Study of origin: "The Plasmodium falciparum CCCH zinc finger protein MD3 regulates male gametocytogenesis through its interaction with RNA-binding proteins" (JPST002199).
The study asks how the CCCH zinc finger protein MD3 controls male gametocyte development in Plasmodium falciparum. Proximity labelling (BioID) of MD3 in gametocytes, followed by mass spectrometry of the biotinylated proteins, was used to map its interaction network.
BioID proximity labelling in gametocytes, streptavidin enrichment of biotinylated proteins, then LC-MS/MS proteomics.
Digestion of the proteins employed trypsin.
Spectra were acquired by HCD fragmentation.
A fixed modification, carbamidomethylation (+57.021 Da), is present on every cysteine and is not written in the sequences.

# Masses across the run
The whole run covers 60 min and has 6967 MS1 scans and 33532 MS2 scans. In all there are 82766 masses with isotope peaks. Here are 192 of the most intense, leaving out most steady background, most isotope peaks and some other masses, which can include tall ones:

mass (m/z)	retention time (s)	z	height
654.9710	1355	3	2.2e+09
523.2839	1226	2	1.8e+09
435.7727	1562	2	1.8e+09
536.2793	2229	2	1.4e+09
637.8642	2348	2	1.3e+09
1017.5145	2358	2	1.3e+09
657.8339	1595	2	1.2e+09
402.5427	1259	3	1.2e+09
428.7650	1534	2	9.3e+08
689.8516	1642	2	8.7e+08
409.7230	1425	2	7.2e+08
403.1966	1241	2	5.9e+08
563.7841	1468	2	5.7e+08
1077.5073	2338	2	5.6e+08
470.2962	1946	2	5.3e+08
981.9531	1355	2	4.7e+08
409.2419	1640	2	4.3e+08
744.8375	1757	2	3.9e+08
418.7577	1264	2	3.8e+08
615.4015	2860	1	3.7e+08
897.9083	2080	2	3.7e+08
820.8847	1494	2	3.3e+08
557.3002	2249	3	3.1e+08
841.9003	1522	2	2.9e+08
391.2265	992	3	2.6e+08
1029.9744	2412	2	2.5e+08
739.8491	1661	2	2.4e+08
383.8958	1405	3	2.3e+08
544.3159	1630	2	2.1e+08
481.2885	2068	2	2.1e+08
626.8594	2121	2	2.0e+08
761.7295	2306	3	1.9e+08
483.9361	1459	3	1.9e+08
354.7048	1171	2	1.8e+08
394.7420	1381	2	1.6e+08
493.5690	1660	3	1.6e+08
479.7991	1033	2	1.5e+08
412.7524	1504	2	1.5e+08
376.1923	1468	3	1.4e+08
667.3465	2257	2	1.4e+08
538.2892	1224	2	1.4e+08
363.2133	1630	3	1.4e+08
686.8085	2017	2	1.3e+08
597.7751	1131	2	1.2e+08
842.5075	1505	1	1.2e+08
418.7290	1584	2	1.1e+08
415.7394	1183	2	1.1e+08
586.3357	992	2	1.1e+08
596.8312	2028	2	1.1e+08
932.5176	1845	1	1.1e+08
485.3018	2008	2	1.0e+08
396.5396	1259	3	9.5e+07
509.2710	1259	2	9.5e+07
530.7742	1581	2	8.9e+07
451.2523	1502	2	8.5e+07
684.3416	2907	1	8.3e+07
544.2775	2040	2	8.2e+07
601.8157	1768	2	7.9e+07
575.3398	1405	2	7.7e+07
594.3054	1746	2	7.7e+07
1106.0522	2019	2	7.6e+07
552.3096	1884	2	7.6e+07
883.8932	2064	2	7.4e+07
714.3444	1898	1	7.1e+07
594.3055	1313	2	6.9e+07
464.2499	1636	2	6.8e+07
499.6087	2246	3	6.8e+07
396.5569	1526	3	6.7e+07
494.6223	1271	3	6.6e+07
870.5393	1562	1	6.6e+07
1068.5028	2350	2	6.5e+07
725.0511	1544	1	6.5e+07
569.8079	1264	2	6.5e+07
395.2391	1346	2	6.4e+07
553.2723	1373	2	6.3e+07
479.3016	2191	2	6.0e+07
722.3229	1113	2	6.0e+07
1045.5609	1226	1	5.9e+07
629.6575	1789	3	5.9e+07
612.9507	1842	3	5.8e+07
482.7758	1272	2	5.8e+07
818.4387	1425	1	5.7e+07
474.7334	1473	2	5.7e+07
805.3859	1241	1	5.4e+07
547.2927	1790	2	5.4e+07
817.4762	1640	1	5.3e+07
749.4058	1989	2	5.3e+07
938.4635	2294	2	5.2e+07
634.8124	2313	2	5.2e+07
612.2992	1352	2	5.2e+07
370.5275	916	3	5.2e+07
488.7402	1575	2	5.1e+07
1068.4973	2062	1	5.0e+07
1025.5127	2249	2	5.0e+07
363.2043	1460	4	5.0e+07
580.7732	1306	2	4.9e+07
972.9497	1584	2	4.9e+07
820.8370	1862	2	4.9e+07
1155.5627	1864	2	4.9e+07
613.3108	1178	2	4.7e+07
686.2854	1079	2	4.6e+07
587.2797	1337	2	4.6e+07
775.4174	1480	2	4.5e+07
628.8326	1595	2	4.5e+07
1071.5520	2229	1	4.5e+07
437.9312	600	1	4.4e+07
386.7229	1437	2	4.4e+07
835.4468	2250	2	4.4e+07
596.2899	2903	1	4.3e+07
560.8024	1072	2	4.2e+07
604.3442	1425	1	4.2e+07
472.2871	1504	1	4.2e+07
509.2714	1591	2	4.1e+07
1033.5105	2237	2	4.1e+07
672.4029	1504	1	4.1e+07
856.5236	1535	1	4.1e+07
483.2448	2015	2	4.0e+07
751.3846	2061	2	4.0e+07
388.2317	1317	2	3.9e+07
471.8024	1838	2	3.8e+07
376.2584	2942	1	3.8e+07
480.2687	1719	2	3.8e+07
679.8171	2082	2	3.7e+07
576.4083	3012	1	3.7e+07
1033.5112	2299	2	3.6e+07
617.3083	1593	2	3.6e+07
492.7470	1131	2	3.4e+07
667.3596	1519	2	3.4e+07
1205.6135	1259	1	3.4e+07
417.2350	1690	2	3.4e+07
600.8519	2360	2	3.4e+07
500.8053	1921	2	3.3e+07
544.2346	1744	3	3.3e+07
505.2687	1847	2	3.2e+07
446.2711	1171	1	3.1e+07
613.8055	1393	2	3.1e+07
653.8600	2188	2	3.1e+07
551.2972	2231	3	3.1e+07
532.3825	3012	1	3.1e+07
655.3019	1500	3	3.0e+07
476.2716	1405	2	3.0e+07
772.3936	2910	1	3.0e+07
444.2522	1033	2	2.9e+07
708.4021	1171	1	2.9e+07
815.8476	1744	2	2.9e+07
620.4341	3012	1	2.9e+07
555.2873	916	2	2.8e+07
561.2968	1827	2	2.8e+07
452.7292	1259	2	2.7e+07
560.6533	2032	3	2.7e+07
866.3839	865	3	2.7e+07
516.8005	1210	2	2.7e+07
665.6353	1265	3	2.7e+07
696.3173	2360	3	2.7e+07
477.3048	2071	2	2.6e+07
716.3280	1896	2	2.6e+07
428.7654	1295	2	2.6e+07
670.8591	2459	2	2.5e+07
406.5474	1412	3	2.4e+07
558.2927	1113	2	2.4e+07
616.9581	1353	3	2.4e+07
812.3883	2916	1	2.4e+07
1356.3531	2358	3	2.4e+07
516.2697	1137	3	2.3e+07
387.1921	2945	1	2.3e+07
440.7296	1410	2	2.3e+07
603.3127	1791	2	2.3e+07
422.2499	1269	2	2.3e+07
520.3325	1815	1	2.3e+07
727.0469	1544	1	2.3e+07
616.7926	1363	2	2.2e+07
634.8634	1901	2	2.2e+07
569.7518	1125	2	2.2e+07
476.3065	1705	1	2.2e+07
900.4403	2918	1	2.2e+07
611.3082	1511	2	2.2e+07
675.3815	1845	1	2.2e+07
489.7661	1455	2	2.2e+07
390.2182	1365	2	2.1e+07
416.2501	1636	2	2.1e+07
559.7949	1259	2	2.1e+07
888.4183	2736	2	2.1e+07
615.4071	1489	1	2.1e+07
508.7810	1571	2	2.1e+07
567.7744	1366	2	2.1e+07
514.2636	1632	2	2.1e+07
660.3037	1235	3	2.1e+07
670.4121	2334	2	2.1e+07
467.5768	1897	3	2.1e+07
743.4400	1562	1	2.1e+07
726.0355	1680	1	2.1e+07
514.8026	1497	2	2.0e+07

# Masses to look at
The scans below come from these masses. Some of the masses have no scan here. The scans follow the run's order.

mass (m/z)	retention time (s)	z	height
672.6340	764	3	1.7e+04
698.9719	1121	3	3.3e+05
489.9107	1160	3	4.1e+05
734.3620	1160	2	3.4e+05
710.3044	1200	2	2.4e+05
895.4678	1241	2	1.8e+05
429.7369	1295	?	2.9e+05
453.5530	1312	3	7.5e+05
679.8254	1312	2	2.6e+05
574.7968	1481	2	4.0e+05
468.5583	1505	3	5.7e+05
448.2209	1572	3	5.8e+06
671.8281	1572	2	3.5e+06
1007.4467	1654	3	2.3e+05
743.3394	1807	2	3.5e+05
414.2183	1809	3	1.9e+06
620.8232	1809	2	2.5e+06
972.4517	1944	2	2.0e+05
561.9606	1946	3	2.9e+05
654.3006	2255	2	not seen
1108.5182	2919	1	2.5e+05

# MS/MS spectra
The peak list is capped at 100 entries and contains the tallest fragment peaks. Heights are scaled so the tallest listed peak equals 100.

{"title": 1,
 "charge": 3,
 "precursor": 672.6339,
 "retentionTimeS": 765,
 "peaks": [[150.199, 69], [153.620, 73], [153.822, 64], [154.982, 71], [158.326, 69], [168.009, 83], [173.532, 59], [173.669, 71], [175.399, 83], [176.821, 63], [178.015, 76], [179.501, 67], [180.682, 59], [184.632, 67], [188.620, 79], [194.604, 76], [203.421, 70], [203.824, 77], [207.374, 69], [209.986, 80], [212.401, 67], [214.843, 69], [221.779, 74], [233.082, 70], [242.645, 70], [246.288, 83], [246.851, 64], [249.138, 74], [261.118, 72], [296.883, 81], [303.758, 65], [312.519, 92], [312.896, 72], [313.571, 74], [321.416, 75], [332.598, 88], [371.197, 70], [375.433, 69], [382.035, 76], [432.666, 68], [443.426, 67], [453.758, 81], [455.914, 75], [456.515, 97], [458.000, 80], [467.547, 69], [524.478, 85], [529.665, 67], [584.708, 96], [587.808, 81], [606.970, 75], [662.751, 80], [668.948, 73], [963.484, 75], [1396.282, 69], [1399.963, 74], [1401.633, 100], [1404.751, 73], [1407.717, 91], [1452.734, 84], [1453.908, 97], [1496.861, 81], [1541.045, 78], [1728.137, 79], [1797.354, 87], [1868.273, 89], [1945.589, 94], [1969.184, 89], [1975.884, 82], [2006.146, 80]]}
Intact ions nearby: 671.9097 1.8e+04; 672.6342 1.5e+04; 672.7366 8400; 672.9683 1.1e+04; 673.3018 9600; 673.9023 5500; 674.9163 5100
Fragment matches: nothing assigned
ID: none found

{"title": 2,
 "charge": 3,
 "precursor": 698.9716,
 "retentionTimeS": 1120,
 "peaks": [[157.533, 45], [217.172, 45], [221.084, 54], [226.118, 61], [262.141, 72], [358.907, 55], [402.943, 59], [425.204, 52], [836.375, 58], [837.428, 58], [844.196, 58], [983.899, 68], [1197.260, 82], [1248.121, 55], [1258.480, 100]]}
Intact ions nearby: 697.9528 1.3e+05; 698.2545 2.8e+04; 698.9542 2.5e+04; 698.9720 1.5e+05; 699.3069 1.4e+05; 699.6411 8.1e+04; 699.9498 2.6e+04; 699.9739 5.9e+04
Fragment matches: 262.14 [y2]; 425.20 [y3]; 1258.48 [y10]; 983.90 [y17^2]; 837.43 [b8]; 226.12 [b2-NH3]
ID: KNDVGSVHMDENTENYDK, low, 60%

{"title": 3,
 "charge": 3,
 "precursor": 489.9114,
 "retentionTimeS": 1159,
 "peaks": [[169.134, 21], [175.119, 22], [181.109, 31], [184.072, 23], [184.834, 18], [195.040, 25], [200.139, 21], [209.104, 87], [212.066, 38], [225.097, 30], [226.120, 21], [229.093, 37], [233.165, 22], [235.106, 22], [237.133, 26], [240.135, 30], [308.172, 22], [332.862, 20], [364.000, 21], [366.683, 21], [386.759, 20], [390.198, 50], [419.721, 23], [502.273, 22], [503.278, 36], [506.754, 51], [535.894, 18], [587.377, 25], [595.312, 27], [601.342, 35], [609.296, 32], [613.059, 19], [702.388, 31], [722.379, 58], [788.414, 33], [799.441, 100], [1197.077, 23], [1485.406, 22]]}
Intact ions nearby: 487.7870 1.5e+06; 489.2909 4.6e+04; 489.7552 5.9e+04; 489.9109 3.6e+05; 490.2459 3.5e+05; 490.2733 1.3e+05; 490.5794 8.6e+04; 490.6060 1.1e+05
Fragment matches: 390.20 [y3]; 503.28 [y4]; 788.41 [y7]; 506.75 [y9^2]; 229.09 [b2]; 212.07 [b2-NH3]
ID: NNNISHGDIINEK, high, 90%
Probable co-eluting peptide: AHVSFKPTVAQQR, 3+, precursor 490.27. Ions: 175.12 [y1]; 209.10 [b2]; 308.17 [b3]; 502.27 [y4]; 601.34 [y5]; 702.39 [y6]; 799.44 [y7]

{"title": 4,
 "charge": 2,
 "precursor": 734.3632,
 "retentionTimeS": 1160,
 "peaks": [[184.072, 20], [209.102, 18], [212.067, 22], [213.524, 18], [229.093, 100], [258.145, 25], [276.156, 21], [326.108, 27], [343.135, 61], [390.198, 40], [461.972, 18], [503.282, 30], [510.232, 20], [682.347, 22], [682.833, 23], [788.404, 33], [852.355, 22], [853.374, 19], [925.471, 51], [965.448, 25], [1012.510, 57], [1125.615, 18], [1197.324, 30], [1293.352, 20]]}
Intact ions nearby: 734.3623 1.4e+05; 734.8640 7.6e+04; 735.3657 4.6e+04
The same neutral mass as scan 3, in a different charge state and at about the same time. The peaks in common include that scan's b2, y3, y4 and y7.
Fragment matches: 276.16 [y2]; 390.20 [y3]; 503.28 [y4]; 788.40 [y7]; 925.47 [y8]; 1012.51 [y9]; 229.09 [b2]; 343.14 [b3]; 852.36 [b8]; 965.45 [b9]; 258.15 [y2-H2O]; 212.07 [b2-NH3]; 326.11 [b3-NH3]
ID: NNNISHGDIINEK, very high, 99%

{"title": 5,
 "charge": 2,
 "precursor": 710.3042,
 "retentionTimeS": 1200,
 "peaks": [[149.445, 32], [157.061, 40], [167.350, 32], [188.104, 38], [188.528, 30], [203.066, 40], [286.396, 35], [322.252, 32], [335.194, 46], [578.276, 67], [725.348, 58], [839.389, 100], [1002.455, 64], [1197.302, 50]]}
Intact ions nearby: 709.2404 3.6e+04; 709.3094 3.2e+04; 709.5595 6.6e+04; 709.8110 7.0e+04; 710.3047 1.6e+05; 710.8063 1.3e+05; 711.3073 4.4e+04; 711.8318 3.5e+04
Fragment matches: 335.19 [y3]; 578.28 [y5]; 725.35 [y6]; 839.39 [y7]; 1002.46 [y8]; 203.07 [b2]
ID: SDNTYNFNESTK, very high, 99%

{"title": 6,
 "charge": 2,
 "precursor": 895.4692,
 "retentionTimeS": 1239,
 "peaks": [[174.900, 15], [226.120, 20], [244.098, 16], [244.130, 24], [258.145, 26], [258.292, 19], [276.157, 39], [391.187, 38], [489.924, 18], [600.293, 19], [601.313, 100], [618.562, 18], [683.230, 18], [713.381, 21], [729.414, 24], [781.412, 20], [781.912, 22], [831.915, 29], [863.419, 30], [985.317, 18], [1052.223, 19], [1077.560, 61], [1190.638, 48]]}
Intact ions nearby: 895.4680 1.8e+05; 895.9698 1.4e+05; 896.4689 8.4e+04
Fragment matches: 276.16 [y2]; 391.19 [y3]; 601.31 [y5]; 729.41 [y6]; 1077.56 [y9]; 1190.64 [y10]; 781.41 [y13^2]; 600.29 [b5]; 713.38 [b6]; 258.15 [y2-H2O]; 244.13 [internal-DK]; 781.91 [y13^2 M+1]
ID: IDKNEIGYQKPLDEK, very high, 99%

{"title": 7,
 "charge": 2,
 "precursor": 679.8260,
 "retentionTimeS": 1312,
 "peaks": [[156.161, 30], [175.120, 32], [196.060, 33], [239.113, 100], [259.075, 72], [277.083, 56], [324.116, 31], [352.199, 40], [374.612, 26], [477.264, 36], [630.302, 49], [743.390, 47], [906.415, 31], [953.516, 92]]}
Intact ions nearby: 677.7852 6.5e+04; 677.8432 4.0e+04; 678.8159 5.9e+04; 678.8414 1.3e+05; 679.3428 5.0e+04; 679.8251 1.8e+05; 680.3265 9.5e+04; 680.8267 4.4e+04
Fragment matches: 630.30 [y5]; 743.39 [y6]; 953.52 [y8]; 477.26 [y8^2]; 277.08 [b2]; 259.08 [b2-H2O]; 239.11 [internal-HT]
ID: EM(ox)EPLIMNHTK, high, 90%

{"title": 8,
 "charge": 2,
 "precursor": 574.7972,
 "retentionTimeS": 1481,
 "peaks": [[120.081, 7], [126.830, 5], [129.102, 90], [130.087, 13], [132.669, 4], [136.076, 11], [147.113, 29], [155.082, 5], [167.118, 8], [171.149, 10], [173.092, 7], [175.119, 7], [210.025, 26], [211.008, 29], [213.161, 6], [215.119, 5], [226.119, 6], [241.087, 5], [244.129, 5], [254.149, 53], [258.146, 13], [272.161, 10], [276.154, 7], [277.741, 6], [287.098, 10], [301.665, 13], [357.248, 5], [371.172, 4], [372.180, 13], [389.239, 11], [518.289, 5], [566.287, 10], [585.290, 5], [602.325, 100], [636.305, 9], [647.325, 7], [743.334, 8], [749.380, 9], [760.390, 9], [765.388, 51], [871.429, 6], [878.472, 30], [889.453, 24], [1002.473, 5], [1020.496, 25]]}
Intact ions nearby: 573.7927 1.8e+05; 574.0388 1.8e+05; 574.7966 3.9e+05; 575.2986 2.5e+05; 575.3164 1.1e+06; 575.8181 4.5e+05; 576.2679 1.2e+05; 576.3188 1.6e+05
Fragment matches: 147.11 [y1]; 276.15 [y2]; 389.24 [y3]; 518.29 [y4]; 647.33 [y5]; 889.45 [y7]; 1020.50 [y8]; 1002.47 [b8]; 129.10 [y1-H2O]; 130.09 [y1-NH3]; 258.15 [y2-H2O]; 871.43 [y7-H2O]; 371.17 [b3-H2O]; 743.33 [b6-NH3]; 566.29 [precursor-NH3^2]
ID: KMELEELEK, very high, 99%
Probable co-eluting peptide: ATVLYPATTGR, 2+, precursor 575.32. Ions: 173.09 [b2]; 175.12 [y1]; 272.16 [b3]; 602.33 [y6]; 765.39 [y7]; 878.47 [y8]

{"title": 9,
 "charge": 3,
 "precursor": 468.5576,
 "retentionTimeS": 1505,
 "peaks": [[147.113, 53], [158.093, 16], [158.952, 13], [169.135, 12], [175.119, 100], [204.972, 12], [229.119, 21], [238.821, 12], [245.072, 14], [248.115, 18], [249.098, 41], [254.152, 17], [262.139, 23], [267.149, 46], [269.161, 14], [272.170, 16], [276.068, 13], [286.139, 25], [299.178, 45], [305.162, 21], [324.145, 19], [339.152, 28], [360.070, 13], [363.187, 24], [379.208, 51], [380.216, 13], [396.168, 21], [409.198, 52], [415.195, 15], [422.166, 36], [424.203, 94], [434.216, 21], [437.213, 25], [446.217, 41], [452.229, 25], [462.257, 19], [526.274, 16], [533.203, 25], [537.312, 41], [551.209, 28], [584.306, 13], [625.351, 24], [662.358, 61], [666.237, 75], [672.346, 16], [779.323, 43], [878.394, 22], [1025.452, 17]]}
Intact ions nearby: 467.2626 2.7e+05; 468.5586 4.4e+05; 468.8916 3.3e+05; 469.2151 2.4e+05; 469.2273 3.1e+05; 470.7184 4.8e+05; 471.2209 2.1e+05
Fragment matches: 147.11 [y1]; 262.14 [y2]; 422.17 [y3]; 551.21 [y4]; 666.24 [y5]; 779.32 [y6]; 878.39 [y7]; 1025.45 [y8]; 379.21 [b3]; 526.27 [b4]; 625.35 [b5]; 533.20 [y4-H2O]
ID: IQHFVLDECDK, very high, 99%

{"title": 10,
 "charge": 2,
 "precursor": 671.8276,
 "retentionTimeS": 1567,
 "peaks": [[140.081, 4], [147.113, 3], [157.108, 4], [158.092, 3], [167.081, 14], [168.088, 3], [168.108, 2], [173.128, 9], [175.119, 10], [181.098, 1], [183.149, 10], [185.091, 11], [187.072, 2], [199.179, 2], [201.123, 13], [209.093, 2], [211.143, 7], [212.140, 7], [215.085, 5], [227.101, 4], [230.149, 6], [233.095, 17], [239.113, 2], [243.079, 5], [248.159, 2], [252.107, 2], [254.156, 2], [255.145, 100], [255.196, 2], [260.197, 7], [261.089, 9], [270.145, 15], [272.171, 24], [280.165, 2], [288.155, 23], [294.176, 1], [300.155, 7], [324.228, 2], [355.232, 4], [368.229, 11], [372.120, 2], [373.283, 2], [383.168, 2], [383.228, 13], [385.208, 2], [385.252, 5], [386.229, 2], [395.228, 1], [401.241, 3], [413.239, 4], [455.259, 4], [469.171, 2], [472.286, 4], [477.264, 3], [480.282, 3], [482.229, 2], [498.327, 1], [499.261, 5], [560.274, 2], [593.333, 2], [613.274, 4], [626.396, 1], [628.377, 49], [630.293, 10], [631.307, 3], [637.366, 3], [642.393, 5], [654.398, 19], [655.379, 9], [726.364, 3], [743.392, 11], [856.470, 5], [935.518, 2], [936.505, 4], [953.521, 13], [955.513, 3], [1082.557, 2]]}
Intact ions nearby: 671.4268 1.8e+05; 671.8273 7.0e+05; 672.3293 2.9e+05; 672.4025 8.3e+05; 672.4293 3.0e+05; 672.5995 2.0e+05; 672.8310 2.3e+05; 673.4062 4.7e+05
Relative to scan 7, this peptide measures about 16.00 Da lighter. Shared peaks include scan 7's y5, y6, y8 and y8^2. Shifted by that mass: scan 7's b2 to 261.09.
Fragment matches: 147.11 [y1]; 248.16 [y2]; 499.26 [y4]; 630.29 [y5]; 743.39 [y6]; 856.47 [y7]; 953.52 [y8]; 477.26 [y8^2]; 1082.56 [y9]; 261.09 [b2]; 230.15 [y2-H2O]; 482.23 [y4-NH3]; 613.27 [y5-NH3]; 726.36 [y6-NH3]; 935.52 [y8-H2O]; 936.51 [y8-NH3]; 243.08 [b2-H2O]; 372.12 [b3-H2O]; 469.17 [b4-H2O]; 233.10 [a2]
ID: EMEPLIMNHTK, very high, 99%

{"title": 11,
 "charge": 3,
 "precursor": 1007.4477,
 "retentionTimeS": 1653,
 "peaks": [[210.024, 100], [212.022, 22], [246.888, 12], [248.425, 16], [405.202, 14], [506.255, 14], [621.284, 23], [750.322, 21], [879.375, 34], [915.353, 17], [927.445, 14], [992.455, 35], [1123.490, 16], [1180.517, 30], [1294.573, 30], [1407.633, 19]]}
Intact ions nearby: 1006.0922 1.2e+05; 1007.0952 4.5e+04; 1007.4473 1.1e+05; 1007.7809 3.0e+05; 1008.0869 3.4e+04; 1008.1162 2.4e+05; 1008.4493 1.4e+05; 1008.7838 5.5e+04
Fragment matches: 405.20 [y4]; 506.26 [y5]; 621.28 [y6]; 750.32 [y7]; 879.38 [y8]; 992.46 [y9]; 1123.49 [y10]; 1180.52 [y11]; 1294.57 [y12]; 1407.63 [y13]
ID: NKNNNNNNNIDNTELNGMIEEDTGNSK, high, 90%

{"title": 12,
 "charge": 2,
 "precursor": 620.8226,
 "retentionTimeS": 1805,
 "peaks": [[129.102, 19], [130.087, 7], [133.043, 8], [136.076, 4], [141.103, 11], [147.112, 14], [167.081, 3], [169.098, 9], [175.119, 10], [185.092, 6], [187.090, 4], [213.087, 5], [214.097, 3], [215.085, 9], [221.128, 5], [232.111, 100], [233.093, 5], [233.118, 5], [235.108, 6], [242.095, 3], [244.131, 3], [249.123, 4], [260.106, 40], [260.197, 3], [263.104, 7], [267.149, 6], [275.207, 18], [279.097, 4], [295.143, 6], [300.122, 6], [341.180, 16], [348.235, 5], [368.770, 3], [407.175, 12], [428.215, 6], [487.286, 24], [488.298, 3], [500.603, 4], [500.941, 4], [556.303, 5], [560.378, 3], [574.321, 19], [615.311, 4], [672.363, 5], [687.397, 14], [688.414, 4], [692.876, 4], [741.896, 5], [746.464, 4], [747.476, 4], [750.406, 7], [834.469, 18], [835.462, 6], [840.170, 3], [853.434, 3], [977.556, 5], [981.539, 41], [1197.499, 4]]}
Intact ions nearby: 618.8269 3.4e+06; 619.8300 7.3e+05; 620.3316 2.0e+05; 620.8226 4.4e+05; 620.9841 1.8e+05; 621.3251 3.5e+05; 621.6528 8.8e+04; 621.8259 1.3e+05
Fragment matches: 147.11 [y1]; 275.21 [y2]; 487.29 [y4]; 574.32 [y5]; 687.40 [y6]; 834.47 [y7]; 981.54 [y8]; 260.11 [b2]; 407.18 [b3]; 129.10 [y1-H2O]; 130.09 [y1-NH3]; 556.30 [y5-H2O]; 242.10 [b2-H2O]; 133.04 [a1]; 232.11 [a2]; 167.08 [internal-SP-H2O]; 185.09 [internal-SP]; 213.09 [internal-PD]; 267.15 [internal-FF-CO]; 295.14 [internal-FF]; 341.18 [internal-PDK]; 428.22 [internal-SPDK]
ID: CVFFISPDKK, very high, 99%

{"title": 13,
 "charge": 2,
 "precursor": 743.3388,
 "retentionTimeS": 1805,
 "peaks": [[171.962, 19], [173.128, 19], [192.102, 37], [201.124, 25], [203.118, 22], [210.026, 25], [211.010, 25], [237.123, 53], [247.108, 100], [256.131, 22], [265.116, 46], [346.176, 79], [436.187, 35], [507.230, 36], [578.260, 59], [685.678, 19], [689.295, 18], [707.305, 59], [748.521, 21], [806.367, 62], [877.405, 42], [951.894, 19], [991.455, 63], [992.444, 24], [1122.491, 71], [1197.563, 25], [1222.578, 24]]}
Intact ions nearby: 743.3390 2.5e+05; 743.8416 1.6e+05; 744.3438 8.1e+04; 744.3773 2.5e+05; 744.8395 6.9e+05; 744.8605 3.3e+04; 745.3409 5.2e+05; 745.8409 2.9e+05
Fragment matches: 436.19 [y3]; 507.23 [y4]; 578.26 [y5]; 707.31 [y6]; 806.37 [y7]; 877.41 [y8]; 991.46 [y9]; 1122.49 [y10]; 265.12 [b2]; 689.30 [y6-H2O]; 247.11 [b2-H2O]; 346.18 [b3-H2O]; 237.12 [a2]; 173.13 [internal-TV-CO]; 201.12 [internal-TV]
ID: YTVMNAVEAACEK, very high, 99%

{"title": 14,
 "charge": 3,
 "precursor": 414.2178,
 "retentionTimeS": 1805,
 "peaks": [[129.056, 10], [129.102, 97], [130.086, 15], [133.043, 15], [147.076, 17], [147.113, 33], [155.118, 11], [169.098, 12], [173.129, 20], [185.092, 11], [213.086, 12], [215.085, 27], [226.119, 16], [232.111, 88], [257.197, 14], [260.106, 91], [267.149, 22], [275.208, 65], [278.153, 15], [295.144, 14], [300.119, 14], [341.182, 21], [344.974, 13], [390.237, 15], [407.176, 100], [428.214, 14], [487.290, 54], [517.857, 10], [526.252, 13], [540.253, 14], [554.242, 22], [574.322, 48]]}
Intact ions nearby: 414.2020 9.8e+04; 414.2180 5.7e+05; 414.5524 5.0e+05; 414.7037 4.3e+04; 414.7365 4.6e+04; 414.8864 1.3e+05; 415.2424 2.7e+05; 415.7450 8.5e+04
The same neutral mass as scan 12, at another charge and at about the same time. Shared peaks include scan 12's b2, b3, y1, y2, y4 and y5.
Fragment matches: 147.11 [y1]; 275.21 [y2]; 390.24 [y3]; 487.29 [y4]; 574.32 [y5]; 260.11 [b2]; 407.18 [b3]; 554.24 [b4]; 129.10 [y1-H2O]; 130.09 [y1-NH3]; 257.20 [y2-H2O]; 133.04 [a1]; 232.11 [a2]; 526.25 [a4]; 185.09 [internal-SP]; 213.09 [internal-PD]; 267.15 [internal-FF-CO]; 295.14 [internal-FF]; 300.12 [internal-SPD]; 341.18 [internal-PDK]; 428.21 [internal-SPDK]
ID: CVFFISPDKK, very high, 99%

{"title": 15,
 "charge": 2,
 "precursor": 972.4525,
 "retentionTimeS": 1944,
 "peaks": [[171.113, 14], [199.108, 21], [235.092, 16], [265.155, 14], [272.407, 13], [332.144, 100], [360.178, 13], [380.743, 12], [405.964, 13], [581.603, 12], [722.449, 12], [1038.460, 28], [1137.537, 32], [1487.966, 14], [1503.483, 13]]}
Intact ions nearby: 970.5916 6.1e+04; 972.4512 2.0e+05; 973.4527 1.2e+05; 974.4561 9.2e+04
Fragment matches: 235.09 [y2]; 332.14 [y3]; 1038.46 [b10]; 1137.54 [b11]; 171.11 [internal-TP-CO]; 199.11 [internal-TP]
ID: GVLEGGHSDWVTSVSTPTD, low, 60%

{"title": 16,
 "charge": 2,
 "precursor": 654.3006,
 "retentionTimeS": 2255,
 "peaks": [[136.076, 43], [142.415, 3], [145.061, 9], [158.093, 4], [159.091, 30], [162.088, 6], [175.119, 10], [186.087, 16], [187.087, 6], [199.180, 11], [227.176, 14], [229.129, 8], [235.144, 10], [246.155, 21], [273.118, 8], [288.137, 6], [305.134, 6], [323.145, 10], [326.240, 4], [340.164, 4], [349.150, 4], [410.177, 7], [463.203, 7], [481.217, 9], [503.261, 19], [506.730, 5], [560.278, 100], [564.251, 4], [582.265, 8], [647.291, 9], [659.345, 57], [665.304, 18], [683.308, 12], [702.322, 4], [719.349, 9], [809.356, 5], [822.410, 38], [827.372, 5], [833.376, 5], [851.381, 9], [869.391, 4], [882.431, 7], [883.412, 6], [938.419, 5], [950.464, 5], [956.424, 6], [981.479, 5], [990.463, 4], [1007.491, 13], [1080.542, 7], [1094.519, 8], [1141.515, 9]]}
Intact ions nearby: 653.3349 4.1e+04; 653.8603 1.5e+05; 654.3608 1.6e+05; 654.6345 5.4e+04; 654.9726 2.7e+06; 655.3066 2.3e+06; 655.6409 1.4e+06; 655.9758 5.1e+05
Fragment matches: nothing assigned
ID: no reliable match
Several fragments fit a peptide of similar m/z: NAHSATTWSGQYVGGAEAR, 3+, precursor 654.97. Ions: 175.12 [y1]; 186.09 [b2]; 246.16 [y2]; 323.15 [b3]; 410.18 [b4]; 481.22 [b5]; 503.26 [y5]; 560.28 [y6]; 582.27 [b6]; 659.35 [y7]; 683.31 [b7]; 822.41 [y8]; 869.39 [b8]; 950.46 [y9]; 956.42 [b9]; 1007.49 [y10]; 1094.52 [y11]

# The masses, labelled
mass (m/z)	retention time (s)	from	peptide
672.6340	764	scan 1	unknown
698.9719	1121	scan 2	KNDVGSVHMDENTENYDK (uncertain)
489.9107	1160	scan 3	NNNISHGDIINEK
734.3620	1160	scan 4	NNNISHGDIINEK
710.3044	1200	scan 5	SDNTYNFNESTK
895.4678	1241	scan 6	IDKNEIGYQKPLDEK
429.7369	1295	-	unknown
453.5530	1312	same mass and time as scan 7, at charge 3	EM(ox)EPLIMNHTK
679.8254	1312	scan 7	EM(ox)EPLIMNHTK
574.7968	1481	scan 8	KMELEELEK
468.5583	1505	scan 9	IQHFVLDECDK
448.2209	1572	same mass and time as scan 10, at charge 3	EMEPLIMNHTK
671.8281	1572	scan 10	EMEPLIMNHTK
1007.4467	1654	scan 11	NKNNNNNNNIDNTELNGMIEEDTGNSK
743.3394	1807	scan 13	YTVMNAVEAACEK
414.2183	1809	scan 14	CVFFISPDKK
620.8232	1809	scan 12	CVFFISPDKK
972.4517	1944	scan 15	GVLEGGHSDWVTSVSTPTD (uncertain)
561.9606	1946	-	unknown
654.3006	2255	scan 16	unknown
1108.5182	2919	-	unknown